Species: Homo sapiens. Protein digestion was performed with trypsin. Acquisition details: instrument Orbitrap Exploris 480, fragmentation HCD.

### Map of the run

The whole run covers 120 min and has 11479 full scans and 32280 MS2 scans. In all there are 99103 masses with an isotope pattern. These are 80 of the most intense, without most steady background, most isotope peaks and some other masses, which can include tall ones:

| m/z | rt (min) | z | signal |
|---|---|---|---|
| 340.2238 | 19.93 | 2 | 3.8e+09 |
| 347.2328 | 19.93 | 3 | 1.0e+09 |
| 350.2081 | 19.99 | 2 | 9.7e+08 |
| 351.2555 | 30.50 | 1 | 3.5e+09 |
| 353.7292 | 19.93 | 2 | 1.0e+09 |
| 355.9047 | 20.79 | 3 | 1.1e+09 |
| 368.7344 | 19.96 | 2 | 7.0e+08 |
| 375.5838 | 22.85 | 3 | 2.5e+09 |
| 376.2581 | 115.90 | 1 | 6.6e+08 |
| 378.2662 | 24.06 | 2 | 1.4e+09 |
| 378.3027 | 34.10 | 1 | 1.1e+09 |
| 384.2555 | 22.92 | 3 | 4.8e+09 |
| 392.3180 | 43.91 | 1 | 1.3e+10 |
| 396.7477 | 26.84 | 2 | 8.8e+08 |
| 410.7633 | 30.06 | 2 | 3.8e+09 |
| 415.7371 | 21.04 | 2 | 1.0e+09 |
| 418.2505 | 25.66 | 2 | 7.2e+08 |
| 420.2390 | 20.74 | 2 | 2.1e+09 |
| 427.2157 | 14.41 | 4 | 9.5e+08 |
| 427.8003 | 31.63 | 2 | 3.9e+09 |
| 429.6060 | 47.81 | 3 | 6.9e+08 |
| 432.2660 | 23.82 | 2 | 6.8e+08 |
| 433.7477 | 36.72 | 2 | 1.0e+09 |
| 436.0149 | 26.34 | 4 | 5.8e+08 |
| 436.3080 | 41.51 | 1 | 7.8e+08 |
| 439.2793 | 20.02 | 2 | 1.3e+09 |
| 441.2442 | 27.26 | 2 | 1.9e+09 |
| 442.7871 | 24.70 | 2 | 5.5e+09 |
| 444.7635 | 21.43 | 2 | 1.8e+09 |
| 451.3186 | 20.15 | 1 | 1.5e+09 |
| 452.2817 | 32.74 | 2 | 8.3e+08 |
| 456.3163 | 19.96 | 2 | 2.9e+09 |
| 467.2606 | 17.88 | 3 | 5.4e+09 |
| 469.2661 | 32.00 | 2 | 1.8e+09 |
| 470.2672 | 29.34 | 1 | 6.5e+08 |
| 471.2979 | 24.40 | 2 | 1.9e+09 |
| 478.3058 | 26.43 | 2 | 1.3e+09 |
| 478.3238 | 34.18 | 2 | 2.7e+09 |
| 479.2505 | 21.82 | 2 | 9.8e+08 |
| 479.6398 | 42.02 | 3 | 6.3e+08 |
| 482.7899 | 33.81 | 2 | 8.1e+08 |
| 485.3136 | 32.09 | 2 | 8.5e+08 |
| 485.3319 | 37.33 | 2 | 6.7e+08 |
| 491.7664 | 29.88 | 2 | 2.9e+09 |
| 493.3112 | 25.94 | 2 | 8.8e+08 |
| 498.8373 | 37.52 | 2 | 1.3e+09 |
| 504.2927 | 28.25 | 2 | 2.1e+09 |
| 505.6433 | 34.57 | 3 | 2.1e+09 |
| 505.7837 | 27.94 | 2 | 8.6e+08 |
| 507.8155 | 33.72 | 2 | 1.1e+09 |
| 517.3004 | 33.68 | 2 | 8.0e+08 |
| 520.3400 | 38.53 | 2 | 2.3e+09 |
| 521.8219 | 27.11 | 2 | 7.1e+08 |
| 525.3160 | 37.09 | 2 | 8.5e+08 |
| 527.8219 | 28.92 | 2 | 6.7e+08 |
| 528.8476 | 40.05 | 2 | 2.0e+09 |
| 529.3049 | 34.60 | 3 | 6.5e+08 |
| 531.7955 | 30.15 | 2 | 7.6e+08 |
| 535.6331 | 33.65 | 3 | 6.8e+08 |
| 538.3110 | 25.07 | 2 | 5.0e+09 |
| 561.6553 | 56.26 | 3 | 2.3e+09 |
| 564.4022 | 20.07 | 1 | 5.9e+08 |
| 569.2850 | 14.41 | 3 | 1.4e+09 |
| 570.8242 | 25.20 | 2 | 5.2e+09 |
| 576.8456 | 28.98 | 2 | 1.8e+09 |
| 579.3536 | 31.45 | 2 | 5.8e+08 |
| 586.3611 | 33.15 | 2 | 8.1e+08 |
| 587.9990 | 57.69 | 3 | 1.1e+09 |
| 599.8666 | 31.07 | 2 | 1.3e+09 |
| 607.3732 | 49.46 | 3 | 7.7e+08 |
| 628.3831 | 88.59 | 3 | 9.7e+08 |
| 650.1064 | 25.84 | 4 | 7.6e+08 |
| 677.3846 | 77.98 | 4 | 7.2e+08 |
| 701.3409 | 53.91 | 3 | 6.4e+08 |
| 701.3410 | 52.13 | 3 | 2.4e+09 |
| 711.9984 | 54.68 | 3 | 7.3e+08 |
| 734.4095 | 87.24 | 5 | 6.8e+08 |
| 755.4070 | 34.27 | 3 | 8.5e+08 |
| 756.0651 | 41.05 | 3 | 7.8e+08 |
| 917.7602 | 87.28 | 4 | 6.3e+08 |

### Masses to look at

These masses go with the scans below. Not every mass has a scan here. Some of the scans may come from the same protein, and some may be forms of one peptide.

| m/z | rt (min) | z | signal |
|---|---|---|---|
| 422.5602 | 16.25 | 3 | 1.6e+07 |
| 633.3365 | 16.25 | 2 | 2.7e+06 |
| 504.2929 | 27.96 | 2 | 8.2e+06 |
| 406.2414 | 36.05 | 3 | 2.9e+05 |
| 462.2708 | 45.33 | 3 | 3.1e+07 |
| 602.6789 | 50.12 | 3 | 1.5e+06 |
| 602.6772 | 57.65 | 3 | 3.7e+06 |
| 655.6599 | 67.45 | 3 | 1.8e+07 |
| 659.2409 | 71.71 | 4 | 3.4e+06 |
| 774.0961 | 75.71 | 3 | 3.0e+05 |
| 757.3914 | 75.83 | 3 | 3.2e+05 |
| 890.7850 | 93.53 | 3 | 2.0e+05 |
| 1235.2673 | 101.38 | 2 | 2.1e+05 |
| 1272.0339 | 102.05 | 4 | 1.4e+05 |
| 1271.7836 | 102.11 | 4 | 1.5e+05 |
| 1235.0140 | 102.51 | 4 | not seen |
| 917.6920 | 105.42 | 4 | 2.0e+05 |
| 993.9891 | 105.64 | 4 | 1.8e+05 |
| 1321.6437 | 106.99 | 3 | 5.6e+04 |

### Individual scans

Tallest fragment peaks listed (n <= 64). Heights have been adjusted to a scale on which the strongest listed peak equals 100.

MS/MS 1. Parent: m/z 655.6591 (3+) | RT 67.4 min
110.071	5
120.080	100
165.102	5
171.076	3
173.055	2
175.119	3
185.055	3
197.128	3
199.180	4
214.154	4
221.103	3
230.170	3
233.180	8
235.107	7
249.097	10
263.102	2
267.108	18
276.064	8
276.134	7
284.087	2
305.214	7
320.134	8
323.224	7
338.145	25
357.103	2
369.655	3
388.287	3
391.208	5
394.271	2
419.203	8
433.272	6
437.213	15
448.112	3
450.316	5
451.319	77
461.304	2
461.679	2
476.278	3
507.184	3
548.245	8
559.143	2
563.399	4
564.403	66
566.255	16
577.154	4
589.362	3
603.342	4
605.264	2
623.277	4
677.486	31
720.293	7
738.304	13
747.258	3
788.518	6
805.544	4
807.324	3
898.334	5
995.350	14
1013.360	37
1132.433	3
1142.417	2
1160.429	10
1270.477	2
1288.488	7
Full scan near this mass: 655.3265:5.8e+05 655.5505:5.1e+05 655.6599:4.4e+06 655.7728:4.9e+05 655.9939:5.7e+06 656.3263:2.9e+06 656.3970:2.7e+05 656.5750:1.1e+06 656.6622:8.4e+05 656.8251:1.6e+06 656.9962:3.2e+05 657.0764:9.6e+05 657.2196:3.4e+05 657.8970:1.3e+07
Proposed sequence: EHAVEGDC(+57.02)DFQLLK(+304.21), probability 99%
Source protein: Alpha-2-HS-glycoprotein (AHSG, P02765)
Ions assigned:
120.08	imm F
451.32	y1
564.40	y2
1013.36	b9
677.49	y3
338.15	b3
267.11	b2
566.26	b5
437.21	b4
995.35	b9-H2O
738.30	b7
249.10	b2-H2O
1160.43	b10
419.20	b4-H2O
276.06	int. DC(+57.02)
320.13	b3-H2O
548.25	b5-H2O
235.11	int. DF-CO
305.21	tag ion
720.29	b7-H2O
1288.49	b11
276.13	int. FQ
788.52	y4-NH3
110.07	imm H
898.33	b8
805.54	y4
623.28	b6
369.66	b7++
1132.43	a10
448.11	int. GDC(+57.02)D
507.18	b9++
173.06	int. GD
605.26	b6-H2O
1270.48	b11-H2O
1142.42	b10-H2O
263.10	int. DF

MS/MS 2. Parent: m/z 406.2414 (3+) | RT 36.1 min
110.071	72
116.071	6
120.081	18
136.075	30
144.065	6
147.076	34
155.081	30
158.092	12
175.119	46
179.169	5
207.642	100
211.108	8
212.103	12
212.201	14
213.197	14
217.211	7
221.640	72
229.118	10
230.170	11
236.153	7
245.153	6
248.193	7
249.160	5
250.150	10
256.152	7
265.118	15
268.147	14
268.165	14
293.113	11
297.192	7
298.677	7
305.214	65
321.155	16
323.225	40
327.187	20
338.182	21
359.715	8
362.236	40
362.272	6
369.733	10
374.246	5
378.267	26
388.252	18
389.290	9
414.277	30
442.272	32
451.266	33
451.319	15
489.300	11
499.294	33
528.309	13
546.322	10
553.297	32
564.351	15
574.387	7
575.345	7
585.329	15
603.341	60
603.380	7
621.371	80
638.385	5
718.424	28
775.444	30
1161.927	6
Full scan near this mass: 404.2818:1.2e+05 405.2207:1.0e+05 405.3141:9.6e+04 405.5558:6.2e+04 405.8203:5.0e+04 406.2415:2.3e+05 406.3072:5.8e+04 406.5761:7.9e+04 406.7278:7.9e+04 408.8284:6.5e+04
Proposed sequence: (+304.21)-HGPGLIYR, probability 99%
Source protein: Alpha-2-HS-glycoprotein (AHSG, P02765)
Ions assigned:
621.37	y5
110.07	imm H
221.64	b1++
305.21	tag ion
175.12	y1
451.27	y3
499.29	b2
442.27	b1
775.44	y7
155.08	int. GP
414.28	a1
136.08	imm Y
718.42	y6
338.18	y2
327.19	b4++
321.16	y2-NH3
564.35	y4
268.17	int. PGL
212.10	int. GPG
158.09	y1-NH3
250.15	b2++
359.72	y6++
298.68	b3++

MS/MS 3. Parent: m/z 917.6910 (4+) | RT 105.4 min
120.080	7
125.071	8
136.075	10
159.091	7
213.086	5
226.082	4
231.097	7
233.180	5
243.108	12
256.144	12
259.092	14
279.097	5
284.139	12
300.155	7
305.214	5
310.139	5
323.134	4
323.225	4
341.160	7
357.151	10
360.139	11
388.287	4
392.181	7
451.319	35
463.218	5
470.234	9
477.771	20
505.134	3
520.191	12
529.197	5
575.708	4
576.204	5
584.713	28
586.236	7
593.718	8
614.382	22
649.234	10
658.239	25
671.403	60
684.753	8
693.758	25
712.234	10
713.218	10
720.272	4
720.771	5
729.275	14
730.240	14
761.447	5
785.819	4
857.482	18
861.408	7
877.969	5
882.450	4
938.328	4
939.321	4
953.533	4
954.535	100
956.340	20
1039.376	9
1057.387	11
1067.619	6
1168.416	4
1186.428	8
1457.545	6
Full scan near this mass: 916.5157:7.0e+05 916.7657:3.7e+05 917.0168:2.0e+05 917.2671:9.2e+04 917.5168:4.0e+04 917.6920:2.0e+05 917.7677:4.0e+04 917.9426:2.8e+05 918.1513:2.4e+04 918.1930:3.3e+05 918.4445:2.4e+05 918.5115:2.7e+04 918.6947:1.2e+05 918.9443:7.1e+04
Proposed sequence: QPNC(+57.02)DDPETEEAALVAIDYINQNLPWGYK(+304.21), probability 90%
Source protein: Alpha-2-HS-glycoprotein (AHSG, P02765)
Ions assigned:
954.54	y5
671.40	y3
451.32	y1
614.38	y2
956.34	b8
477.77	y5++
857.48	y4
259.09	int. EE
730.24	b6
284.14	int. PW
256.14	int. PW-CO
243.11	int. NQ
360.14	int. ETE
1057.39	b9
712.23	b6-H2O
136.08	imm Y
713.22	b6-NH3
357.15	int. NQN
470.23	int. INQN
1039.38	b9-H2O
1186.43	b10
392.18	int. IDY
300.16	int. AID
586.24	int. PETEE
231.10	int. ET
159.09	imm W
861.41	y27++++
341.16	int. PWG
1067.62	y6
1457.55	b13
213.09	int. DP
305.21	tag ion
463.22	int. AIDY
279.10	int. DY
939.32	b8-NH3
938.33	b8-H2O
323.13	b3-NH3
1168.42	b10-H2O
505.13	int. NC(+57.02)DD

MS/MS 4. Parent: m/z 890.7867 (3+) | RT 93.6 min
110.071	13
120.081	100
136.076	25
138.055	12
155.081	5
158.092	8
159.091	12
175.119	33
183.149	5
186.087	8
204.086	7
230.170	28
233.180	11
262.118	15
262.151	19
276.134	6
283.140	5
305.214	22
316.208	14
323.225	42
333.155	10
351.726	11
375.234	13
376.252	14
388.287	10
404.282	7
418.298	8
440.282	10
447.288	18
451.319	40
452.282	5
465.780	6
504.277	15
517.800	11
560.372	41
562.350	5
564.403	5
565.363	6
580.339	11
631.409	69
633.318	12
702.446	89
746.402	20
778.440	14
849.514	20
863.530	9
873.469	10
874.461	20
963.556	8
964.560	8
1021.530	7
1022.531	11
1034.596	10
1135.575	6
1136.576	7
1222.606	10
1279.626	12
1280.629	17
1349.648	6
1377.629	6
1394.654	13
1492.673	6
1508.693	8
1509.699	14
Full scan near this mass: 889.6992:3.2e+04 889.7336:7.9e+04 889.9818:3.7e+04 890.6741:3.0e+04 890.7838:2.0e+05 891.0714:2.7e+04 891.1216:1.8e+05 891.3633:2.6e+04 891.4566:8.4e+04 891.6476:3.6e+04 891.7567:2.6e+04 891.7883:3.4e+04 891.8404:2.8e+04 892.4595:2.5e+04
Proposed sequence: (+304.21)-AALAAFNAQNN(+0.98)GSNFQLEEISR, probability 90%
Source protein: Alpha-2-HS-glycoprotein (AHSG, P02765)
Ions assigned:
120.08	imm F
702.45	b5
631.41	b4
560.37	b3
175.12	y1
305.21	tag ion
874.46	y7
746.40	y6
849.51	b6
262.15	y2
447.29	b2
1280.63	y11 13C
262.12	int. FN
504.28	y4
1509.70	y13 13C
376.25	b1
1394.65	y12
375.23	y3
633.32	y5
1279.63	y11
333.16	int. AFN
1222.61	y10
1034.60	b8
1508.69	y13
186.09	int. NA
158.09	y1-NH3
964.56	b7 13C
963.56	b7
1021.53	y8
1136.58	y9 13C
276.13	int. FQ
1135.58	y9
1377.63	y12-NH3

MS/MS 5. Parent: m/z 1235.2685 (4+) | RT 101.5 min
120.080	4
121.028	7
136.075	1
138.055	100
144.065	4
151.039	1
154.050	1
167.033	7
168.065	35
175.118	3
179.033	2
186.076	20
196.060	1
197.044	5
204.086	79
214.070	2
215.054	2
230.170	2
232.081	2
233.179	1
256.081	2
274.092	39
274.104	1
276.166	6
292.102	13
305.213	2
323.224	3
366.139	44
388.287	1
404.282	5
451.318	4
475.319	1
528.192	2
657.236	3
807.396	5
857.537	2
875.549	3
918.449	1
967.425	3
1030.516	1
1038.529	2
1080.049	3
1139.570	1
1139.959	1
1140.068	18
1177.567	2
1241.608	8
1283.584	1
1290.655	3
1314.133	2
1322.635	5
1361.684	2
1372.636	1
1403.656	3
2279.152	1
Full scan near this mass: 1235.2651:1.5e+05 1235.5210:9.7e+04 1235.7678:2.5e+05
Proposed sequence: (+304.21)-VC(+57.02)QDC(+57.02)PLLAPLN(+2861.00)DTR via the M+1 peak, probability 90%
Source protein: Alpha-2-HS-glycoprotein (AHSG, P02765)
Ions assigned:
138.06	HexNAc fragment oxonium
204.09	HexNAc oxonium
366.14	HexHexNAc oxonium
274.09	NeuAc-H2O oxonium
168.07	HexNAc-2H2O oxonium
186.08	HexNAc-H2O oxonium
1140.07	Y1++
292.10	NeuAc oxonium
1241.61	Y2++
276.17	y2
1322.64	Y3++
404.28	b1
807.40	b4
144.07	HexNAc fragment oxonium
1403.66	Y4++
657.24	HexHexNAcNeuAc oxonium
967.43	b5
1290.66	b8
175.12	y1
1361.68	b9
1038.53	Y0++
305.21	tag ion
1177.57	b7
528.19	Hex2HexNAc oxonium

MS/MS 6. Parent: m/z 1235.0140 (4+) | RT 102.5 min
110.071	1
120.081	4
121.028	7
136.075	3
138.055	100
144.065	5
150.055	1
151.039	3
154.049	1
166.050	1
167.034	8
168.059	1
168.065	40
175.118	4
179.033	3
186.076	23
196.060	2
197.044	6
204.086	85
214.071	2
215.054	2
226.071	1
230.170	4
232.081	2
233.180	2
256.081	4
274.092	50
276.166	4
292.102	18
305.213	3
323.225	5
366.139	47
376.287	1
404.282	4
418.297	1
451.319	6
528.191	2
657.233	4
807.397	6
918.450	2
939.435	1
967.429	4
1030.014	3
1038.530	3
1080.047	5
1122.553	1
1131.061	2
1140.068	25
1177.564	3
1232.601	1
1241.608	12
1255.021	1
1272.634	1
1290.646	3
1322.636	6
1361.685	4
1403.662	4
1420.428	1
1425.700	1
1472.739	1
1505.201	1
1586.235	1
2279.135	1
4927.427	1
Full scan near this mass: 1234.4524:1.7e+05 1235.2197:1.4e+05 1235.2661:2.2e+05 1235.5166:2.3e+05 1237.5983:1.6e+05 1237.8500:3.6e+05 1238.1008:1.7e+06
Proposed sequence: (+304.21)-VC(+57.02)QDC(+57.02)PLLAPLN(+2861.00)DTR, probability 90%
Source protein: Alpha-2-HS-glycoprotein (AHSG, P02765)
Ions assigned:
138.06	HexNAc fragment oxonium
204.09	HexNAc oxonium
274.09	NeuAc-H2O oxonium
366.14	HexHexNAc oxonium
168.07	HexNAc-2H2O oxonium
1140.07	Y1++
186.08	HexNAc-H2O oxonium
292.10	NeuAc oxonium
1241.61	Y2++
1322.64	Y3++
807.40	b4
144.07	HexNAc fragment oxonium
276.17	y2
1403.66	Y4++
657.23	HexHexNAcNeuAc oxonium
404.28	b1
175.12	y1
1361.69	b9
967.43	b5
305.21	tag ion
1038.53	Y0++
1290.65	b8
1177.56	b7
528.19	Hex2HexNAc oxonium
1272.63	b8-H2O
939.44	a5
376.29	a1
2279.14	Y1

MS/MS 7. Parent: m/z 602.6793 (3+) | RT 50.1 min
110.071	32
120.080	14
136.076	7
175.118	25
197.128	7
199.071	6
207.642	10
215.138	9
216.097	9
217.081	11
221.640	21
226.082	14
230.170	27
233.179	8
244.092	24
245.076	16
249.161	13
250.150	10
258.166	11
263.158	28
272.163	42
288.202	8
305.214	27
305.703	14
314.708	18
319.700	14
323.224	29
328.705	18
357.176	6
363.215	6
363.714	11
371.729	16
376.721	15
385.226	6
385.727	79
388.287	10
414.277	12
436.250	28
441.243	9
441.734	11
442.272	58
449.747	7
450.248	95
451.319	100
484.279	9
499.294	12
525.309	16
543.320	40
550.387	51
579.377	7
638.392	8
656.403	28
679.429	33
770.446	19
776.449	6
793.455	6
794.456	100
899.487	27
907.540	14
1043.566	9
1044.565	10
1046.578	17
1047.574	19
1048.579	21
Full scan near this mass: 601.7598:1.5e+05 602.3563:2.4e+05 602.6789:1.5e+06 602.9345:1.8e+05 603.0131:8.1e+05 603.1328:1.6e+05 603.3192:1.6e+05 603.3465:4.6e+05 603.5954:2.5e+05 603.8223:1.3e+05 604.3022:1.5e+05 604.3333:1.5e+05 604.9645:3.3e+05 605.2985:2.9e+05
Proposed sequence: (+304.21)-HTLNQ(+0.98)IDEVK(+304.21), probability 99%
Source protein: Alpha-2-HS-glycoprotein (AHSG, P02765)
Ions assigned:
794.46	y4
451.32	y1
450.25	b5++
385.73	b4++
442.27	b1
550.39	y2
272.16	b2++
543.32	b2
679.43	y3
110.07	imm H
656.40	b3
263.16	b2-H2O++
899.49	b5
305.21	tag ion
244.09	int. NQ(+0.98)
221.64	b1++
770.45	b4
328.71	b3++
245.08	int. DE
525.31	b2-H2O
376.72	b4-H2O++
319.70	b3-H2O++
907.54	y5
414.28	a1
441.73	b5-NH3++
217.08	int. DE-CO
441.24	b5-H2O++
216.10	int. NQ(+0.98)-CO
215.14	int. TL
638.39	b3-H2O
197.13	int. TL-H2O
776.45	y4-H2O
357.18	int. LNQ(+0.98)

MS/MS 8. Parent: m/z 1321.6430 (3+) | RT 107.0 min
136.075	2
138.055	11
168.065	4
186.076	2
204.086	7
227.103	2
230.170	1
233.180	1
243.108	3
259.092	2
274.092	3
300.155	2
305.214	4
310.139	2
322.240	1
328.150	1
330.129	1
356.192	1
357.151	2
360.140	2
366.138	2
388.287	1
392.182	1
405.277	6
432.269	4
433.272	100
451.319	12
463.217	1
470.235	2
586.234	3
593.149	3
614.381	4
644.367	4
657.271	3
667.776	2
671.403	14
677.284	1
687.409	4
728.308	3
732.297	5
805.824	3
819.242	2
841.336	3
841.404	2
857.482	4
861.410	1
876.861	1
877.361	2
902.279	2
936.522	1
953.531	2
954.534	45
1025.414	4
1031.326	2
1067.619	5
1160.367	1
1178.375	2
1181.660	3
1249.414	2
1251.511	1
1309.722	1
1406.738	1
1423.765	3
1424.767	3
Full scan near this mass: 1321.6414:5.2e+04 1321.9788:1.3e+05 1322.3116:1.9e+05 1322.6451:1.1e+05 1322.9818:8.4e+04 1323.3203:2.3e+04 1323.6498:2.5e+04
Proposed sequence: (+304.21)-QPNC(+47.98)DDPETEEAALVAIDYINQNLPWGYK(+304.21), probability 40%
Source protein: Alpha-2-HS-glycoprotein (AHSG, P02765), if the peptide is right
Ions assigned:
433.27	b1
954.53	y5
671.40	y3
451.32	y1
405.28	a1
1067.62	y6
614.38	y2
1025.41	b6
857.48	y4
305.21	tag ion
644.37	b3
1181.66	y7
243.11	int. NQ
586.23	int. PETEE
593.15	int. PNC(+47.98)DD
657.27	int. PETEEA
1424.77	y9 13C
1423.77	y9
310.14	int. PET-H2O
470.24	int. INQN
357.15	int. NQN
360.14	int. ETE
259.09	int. EE
136.08	imm Y
227.10	int. PE
300.16	int. AID
1251.51	b8
330.13	int. EEA
392.18	int. IDY
463.22	int. AIDY
356.19	int. INQ
1309.72	y8
328.15	int. PET
1406.74	y9-NH3

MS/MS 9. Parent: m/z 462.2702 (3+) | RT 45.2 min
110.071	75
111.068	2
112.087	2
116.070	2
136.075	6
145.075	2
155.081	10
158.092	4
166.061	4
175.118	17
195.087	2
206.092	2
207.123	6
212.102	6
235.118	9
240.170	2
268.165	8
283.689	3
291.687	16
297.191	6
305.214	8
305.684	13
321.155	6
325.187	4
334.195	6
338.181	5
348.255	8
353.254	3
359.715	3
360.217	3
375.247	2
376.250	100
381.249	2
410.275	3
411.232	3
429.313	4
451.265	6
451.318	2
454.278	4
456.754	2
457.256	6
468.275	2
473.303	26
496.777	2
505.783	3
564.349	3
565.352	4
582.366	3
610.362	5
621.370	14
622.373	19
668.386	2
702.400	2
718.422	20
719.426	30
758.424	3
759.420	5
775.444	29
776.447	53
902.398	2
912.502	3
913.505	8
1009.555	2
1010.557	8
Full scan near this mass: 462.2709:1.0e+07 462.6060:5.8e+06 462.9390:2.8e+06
Relative to scan 2, this peptide measures about 168.09 Da heavier. Recurring here: scan 2's y1, y2, y3, y4, y5, y6, y6++ and y7. Moved by the same mass, divided by the ion's charge: scan 2's b1 to 610.36 (b3 here), b1++ to 305.68 (b3++ here), b2++ to 334.20 (b4++ here), b4++ to 411.23 (b6++ here).
Proposed sequence: (+304.21)-APHGPGLIYR, probability 99%
Source protein: Alpha-2-HS-glycoprotein (AHSG, P02765)
Ions assigned:
376.25	b1
110.07	imm H
775.44	y7
473.30	b2
718.42	y6
175.12	y1
621.37	y5
305.68	b3++
155.08	int. GP
235.12	int. PH
268.17	int. PGL
348.26	a1
305.21	tag ion
451.27	y3
207.12	int. PH-CO
321.16	y2-NH3
334.20	b4++
136.08	imm Y
212.10	int. GPG
338.18	y2
610.36	b3
158.09	y1-NH3
325.19	b4-H2O++
564.35	y4
411.23	b6++
758.42	y7-NH3
359.72	y6++
582.37	a3
912.50	y8
195.09	int. HG
1009.56	y9
112.09	imm R-NH3
381.25	int. PGLI
456.75	y8++

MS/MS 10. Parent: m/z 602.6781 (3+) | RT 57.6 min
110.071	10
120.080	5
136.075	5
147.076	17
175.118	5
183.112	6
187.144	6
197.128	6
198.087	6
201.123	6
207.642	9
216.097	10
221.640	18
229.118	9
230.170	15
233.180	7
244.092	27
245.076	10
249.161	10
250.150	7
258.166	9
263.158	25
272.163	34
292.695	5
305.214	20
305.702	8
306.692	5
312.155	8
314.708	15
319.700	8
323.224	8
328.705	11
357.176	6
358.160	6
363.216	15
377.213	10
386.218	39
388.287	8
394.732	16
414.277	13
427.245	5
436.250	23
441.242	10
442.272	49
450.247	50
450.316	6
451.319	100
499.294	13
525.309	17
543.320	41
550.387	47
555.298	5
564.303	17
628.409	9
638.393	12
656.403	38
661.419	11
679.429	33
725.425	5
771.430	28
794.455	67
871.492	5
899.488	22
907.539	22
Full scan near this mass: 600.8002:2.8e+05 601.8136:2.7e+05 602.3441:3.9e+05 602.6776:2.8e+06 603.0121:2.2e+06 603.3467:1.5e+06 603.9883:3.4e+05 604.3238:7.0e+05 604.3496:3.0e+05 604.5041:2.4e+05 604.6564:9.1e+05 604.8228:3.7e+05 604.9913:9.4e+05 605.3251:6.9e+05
Same precursor as scan 7, but 8 min later. A modification may sit on another residue here, which would move the fragments between the two sites. The peaks in common include that scan's b3++, b5, b5++, y1, y2, y3, y4 and y5.
Proposed sequence: (+304.21)-HTLN(+0.98)QIDEVK(+304.21), probability 99%
Source protein: Alpha-2-HS-glycoprotein (AHSG, P02765)
Ions assigned:
451.32	y1
794.46	y4
450.25	b5++
442.27	b1
550.39	y2
543.32	b2
386.22	b4++
656.40	b3
272.16	b2++
679.43	y3
771.43	b4
244.09	int. N(+0.98)Q
263.16	b2-H2O++
907.54	y5
899.49	b5
305.21	tag ion
221.64	b1++
525.31	b2-H2O
564.30	b7++
414.28	a1
638.39	b3-H2O
328.71	b3++
661.42	y3-H2O
110.07	imm H
441.24	b5-H2O++
377.21	b4-H2O++
245.08	int. DE
216.10	int. N(+0.98)Q-CO
229.12	int. LN(+0.98)
628.41	a3
319.70	b3-H2O++
357.18	int. LN(+0.98)Q
358.16	int. IDE
201.12	int. LN(+0.98)-CO
871.49	a5
555.30	b7-H2O++

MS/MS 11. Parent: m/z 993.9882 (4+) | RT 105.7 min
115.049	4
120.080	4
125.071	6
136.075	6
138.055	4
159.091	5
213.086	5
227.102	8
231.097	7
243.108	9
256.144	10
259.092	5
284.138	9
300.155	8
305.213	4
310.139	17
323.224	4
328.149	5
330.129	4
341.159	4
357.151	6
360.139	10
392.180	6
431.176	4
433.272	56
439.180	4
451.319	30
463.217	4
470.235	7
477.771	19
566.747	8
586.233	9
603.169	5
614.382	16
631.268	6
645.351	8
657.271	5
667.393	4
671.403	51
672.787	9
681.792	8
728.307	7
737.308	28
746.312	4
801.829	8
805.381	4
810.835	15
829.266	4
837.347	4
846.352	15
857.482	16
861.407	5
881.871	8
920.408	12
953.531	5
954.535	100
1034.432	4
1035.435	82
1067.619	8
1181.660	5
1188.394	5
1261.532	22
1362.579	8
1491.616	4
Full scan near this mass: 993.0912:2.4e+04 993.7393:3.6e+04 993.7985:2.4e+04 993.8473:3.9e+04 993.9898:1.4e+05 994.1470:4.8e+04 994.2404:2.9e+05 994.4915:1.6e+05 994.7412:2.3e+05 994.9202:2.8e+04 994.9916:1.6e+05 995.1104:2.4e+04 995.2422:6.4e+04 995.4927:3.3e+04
Against scan 3, the neutral mass is about 305.19 Da heavier. The peaks in common include scan 3's y1, y2, y3, y4, y5, y5++ and y6. Shifted by that mass: that scan's b6 to 1035.44, b8 to 1261.53, b9 to 1362.58, b10 to 1491.62.
Proposed sequence: (+304.21)-QPN(+0.98)C(+57.02)DDPETEEAALVAIDYINQNLPWGYK(+304.21), probability 95%
Source protein: Alpha-2-HS-glycoprotein (AHSG, P02765)
Ions assigned:
954.54	y5
1035.44	b6
433.27	b1
671.40	y3
451.32	y1
1261.53	b8
477.77	y5++
310.14	int. PET-H2O
857.48	y4
614.38	y2
920.41	b5
360.14	int. ETE
256.14	int. PW-CO
586.23	int. PETEE
243.11	int. NQ
284.14	int. PW
1362.58	b9
300.16	int. AID
645.35	b3
227.10	int. PE
1067.62	y6
231.10	int. ET
470.24	int. INQN
357.15	int. NQN
136.08	imm Y
392.18	int. IDY
657.27	int. PETEEA
328.15	int. PET
159.09	imm W
1181.66	y7
603.17	int. PN(+0.98)C(+57.02)DD
259.09	int. EE
213.09	int. PN(+0.98)
805.38	b4
1491.62	b10
341.16	int. PWG
463.22	int. AIDY
431.18	int. TEEA
305.21	tag ion
330.13	int. EEA

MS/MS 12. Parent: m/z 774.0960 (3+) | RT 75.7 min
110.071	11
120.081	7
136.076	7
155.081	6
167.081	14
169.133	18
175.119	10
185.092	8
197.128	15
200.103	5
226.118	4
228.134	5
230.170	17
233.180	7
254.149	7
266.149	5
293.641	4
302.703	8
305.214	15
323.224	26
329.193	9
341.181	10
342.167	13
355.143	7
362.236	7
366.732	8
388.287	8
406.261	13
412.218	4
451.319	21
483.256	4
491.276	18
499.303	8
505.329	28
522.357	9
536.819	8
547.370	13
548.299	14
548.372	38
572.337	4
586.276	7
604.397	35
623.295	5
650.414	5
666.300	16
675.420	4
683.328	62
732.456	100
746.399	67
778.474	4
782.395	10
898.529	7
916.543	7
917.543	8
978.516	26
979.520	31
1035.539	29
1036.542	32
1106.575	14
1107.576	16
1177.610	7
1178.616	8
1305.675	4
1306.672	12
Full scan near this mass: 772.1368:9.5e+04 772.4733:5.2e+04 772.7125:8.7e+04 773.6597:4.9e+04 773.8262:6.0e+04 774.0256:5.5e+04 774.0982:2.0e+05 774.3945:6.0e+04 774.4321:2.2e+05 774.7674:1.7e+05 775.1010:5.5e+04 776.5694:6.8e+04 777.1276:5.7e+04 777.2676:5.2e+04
Proposed sequence: (+304.21)-TVVQPSVGAAAGPVVPPC(+57.02)PGR, probability 99%
Source protein: Alpha-2-HS-glycoprotein (AHSG, P02765)
Ions assigned:
732.46	b4
683.33	y6
604.40	b3
1036.54	y10 13C
979.52	y9 13C
1035.54	y10
505.33	b2
978.52	y9
169.13	int. PV-CO
666.30	y6-NH3
1107.58	y11 13C
197.13	int. PV
305.21	tag ion
1106.58	y11
167.08	int. PS-H2O
342.17	y6++
406.26	b1
341.18	int. PSVG
175.12	y1
782.40	y7
329.19	y3
1178.62	y12 13C
185.09	int. PS
254.15	int. GPV
355.14	int. PPC(+57.02)
586.28	y5
1177.61	y12
916.54	b6
898.53	b6-H2O
155.08	int. GP
228.13	int. VQ
200.10	int. GAA
1305.68	y14
226.12	int. QP
483.26	int. PSVGAA
412.22	int. VQPS
293.64	y5++

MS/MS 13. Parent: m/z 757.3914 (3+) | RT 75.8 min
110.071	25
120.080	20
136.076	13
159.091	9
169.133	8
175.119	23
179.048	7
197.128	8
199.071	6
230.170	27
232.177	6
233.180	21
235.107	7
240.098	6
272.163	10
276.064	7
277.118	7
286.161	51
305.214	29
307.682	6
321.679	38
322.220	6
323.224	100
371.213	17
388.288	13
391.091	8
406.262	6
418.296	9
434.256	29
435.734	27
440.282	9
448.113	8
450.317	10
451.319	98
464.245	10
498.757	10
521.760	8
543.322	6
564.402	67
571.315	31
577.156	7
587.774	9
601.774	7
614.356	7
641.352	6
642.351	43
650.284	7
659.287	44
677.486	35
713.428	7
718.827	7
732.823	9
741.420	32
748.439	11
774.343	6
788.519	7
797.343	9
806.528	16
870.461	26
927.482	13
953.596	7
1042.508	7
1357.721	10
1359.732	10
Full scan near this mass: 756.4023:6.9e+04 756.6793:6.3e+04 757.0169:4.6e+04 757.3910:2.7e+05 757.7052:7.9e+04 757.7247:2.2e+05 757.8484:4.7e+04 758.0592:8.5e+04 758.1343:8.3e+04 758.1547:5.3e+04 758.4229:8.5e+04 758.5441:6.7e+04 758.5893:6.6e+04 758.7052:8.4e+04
Relative to scan 1, this peptide measures about 305.20 Da heavier. Shared peaks include that scan's y1, y2 and y3.
Proposed sequence: (+304.21)-EHAVEGDC(+57.02)DFQ(+0.98)LLK(+304.21), probability 99%
Source protein: Alpha-2-HS-glycoprotein (AHSG, P02765)
Ions assigned:
451.32	y1
564.40	y2
286.16	b2++
659.29	b9++
642.35	b3
321.68	b3++
677.49	y3
741.42	b4
571.32	b2
305.21	tag ion
434.26	b1
435.73	b5++
870.46	b5
110.07	imm H
120.08	imm F
371.21	b4++
806.53	y4
927.48	b6
464.25	b6++
732.82	b10++
797.34	b11++
391.09	int. DC(+57.02)D
521.76	b7++
448.11	int. GDC(+57.02)D
1042.51	b7
713.43	a4
953.60	y5
277.12	int. FQ(+0.98)
276.06	int. DC(+57.02)
650.28	b9-H2O++
614.36	a3
788.52	y4-H2O
601.77	b8++
543.32	a2
406.26	a1

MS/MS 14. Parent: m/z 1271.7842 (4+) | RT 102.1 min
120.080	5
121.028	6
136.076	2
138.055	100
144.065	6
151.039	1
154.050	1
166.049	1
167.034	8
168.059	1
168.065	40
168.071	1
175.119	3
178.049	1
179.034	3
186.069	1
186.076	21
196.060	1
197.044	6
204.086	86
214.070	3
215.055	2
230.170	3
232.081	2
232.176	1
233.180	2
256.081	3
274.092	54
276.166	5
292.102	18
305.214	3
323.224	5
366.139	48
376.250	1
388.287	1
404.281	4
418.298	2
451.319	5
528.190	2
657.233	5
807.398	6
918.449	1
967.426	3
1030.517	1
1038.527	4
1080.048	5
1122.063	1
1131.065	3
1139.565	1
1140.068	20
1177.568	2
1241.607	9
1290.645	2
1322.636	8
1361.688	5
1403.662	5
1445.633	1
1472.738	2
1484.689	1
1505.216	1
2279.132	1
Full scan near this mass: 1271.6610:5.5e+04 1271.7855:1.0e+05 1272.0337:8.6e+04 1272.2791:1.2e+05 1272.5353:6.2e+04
Proposed sequence: (+304.21)-VC(+57.02)QDC(+57.02)PLLAPLNDTR with an N-glycan of about 3008 Da, composition not settled, probability 90%
Source protein: Alpha-2-HS-glycoprotein (AHSG, P02765)
Ions assigned:
138.06	HexNAc fragment oxonium
204.09	HexNAc oxonium
274.09	NeuAc-H2O oxonium
366.14	HexHexNAc oxonium
168.07	HexNAc-2H2O oxonium
186.08	HexNAc-H2O oxonium
1140.07	Y1++
292.10	NeuAc oxonium
1241.61	Y2++
1322.64	Y3++
144.07	HexNAc fragment oxonium
807.40	b4
1403.66	Y4++
657.23	HexHexNAcNeuAc oxonium
276.17	y2
1361.69	b9
1038.53	Y0++
404.28	b1
967.43	b5
175.12	y1
305.21	tag ion
1290.65	b8
528.19	Hex2HexNAc oxonium
1177.57	b7
2279.13	Y1
1484.69	Y5++

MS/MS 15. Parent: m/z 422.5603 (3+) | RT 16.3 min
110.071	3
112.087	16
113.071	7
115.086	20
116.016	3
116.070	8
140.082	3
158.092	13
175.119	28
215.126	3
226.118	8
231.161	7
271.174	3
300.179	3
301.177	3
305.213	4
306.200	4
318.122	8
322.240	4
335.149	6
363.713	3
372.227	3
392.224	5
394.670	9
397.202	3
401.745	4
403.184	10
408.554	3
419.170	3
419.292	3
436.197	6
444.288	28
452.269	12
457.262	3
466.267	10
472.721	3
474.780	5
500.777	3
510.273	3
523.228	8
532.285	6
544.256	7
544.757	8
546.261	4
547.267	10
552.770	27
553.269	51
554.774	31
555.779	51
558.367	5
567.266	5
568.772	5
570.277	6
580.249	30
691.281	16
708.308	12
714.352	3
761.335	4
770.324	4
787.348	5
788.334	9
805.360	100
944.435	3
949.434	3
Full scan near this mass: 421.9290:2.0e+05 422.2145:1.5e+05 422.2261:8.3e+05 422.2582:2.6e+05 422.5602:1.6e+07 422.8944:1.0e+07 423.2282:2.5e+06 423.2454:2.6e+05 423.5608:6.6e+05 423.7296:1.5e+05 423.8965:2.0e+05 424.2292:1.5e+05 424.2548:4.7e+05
Proposed sequence: (+304.21)-RPQGSTC(+57.02)R, probability 99%
Source protein: Complement C2 (C2, P06681)
Ions assigned:
805.36	y7
580.25	y5
175.12	y1
112.09	imm R-NH3
691.28	y6-NH3
158.09	y1-NH3
708.31	y6
466.27	b6++
403.18	y7++
788.33	y7-NH3
394.67	y7-NH3++
318.12	y2-NH3
523.23	y4
226.12	int. PQ
231.16	b1++
436.20	y3
335.15	y2
787.35	y7-H2O
558.37	b2
305.21	tag ion
457.26	b6-H2O++
271.17	b2-NH3++
372.23	b4++
363.71	b4-NH3++
419.17	y3-NH3

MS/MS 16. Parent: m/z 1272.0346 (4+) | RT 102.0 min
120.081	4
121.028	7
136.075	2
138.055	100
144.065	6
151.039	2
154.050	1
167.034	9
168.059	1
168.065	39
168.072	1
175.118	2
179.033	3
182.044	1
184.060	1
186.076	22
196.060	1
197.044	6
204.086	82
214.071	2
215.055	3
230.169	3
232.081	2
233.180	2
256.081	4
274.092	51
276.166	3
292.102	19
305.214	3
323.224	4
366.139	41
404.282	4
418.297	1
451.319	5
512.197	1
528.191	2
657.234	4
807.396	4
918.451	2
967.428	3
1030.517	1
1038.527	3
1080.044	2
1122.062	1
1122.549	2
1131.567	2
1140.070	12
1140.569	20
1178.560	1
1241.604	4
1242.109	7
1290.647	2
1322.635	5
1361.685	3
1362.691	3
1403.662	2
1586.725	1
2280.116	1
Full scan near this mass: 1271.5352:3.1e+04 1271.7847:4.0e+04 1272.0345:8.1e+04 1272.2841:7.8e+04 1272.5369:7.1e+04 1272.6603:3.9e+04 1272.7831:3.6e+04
Proposed sequence: (+304.21)-VC(+57.02)QDC(+57.02)PLLAPLN(+3007.06)DTR via the M+2 peak, probability 90%
Source protein: Alpha-2-HS-glycoprotein (AHSG, P02765)
Ions assigned:
138.06	HexNAc fragment oxonium
204.09	HexNAc oxonium
274.09	NeuAc-H2O oxonium
366.14	HexHexNAc oxonium
168.07	HexNAc-2H2O oxonium
186.08	HexNAc-H2O oxonium
1140.57	Y1++ 13C
292.10	NeuAc oxonium
1140.07	Y1++
1242.11	Y2++ 13C
144.07	HexNAc fragment oxonium
1322.64	Y3++
657.23	HexHexNAcNeuAc oxonium
404.28	b1
1241.60	Y2++
807.40	b4
276.17	y2
1362.69	b9 13C
967.43	b5
305.21	tag ion
1361.69	b9
1038.53	Y0++
1290.65	b8
1403.66	Y4++
175.12	y1
528.19	Hex2HexNAc oxonium
512.20	HexHexNAcFuc oxonium

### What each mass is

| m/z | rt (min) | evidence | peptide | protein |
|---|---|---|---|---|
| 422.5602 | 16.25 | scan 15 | (+304.21)-RPQGSTC(+57.02)R | C2 |
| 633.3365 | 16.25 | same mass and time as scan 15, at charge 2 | (+304.21)-RPQGSTC(+57.02)R | C2 |
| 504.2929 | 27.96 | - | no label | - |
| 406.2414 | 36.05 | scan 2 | (+304.21)-HGPGLIYR | AHSG |
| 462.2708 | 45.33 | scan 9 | (+304.21)-APHGPGLIYR | AHSG |
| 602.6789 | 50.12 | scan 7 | (+304.21)-HTLNQ(+0.98)IDEVK(+304.21) | AHSG |
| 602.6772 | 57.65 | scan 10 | (+304.21)-HTLN(+0.98)QIDEVK(+304.21) | AHSG |
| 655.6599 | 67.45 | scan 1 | EHAVEGDC(+57.02)DFQLLK(+304.21) | AHSG |
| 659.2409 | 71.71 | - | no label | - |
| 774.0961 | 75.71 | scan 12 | (+304.21)-TVVQPSVGAAAGPVVPPC(+57.02)PGR | AHSG |
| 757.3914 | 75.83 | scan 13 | (+304.21)-EHAVEGDC(+57.02)DFQ(+0.98)LLK(+304.21) | AHSG |
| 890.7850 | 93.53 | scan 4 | (+304.21)-AALAAFNAQNN(+0.98)GSNFQLEEISR | AHSG |
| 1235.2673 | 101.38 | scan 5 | (+304.21)-VC(+57.02)QDC(+57.02)PLLAPLN(+2861.00)DTR via the M+1 peak | AHSG |
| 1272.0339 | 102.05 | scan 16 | (+304.21)-VC(+57.02)QDC(+57.02)PLLAPLN(+3007.06)DTR via the M+2 peak | AHSG |
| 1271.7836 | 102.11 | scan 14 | (+304.21)-VC(+57.02)QDC(+57.02)PLLAPLNDTR, glycosylated (about 3008 Da of glycan, composition uncertain) | AHSG |
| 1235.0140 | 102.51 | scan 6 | (+304.21)-VC(+57.02)QDC(+57.02)PLLAPLN(+2861.00)DTR | AHSG |
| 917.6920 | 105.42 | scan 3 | QPNC(+57.02)DDPETEEAALVAIDYINQNLPWGYK(+304.21) | AHSG |
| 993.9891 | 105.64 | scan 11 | (+304.21)-QPN(+0.98)C(+57.02)DDPETEEAALVAIDYINQNLPWGYK(+304.21) | AHSG |
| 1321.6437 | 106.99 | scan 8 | (+304.21)-QPNC(+47.98)DDPETEEAALVAIDYINQNLPWGYK(+304.21) (only a guess) | AHSG, if the peptide is right |

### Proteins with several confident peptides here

- Scans 1, 2, 3, 4, 5, 6, 7, 9, 10, 11, 12, 13, 14 and 16: 8 peptides of Alpha-2-HS-glycoprotein (AHSG, P02765). These scans cover residues 19-67, 107-120, 145-159, 166-187 and 341-361 of its 367 residues. Scan 8 may belong here too.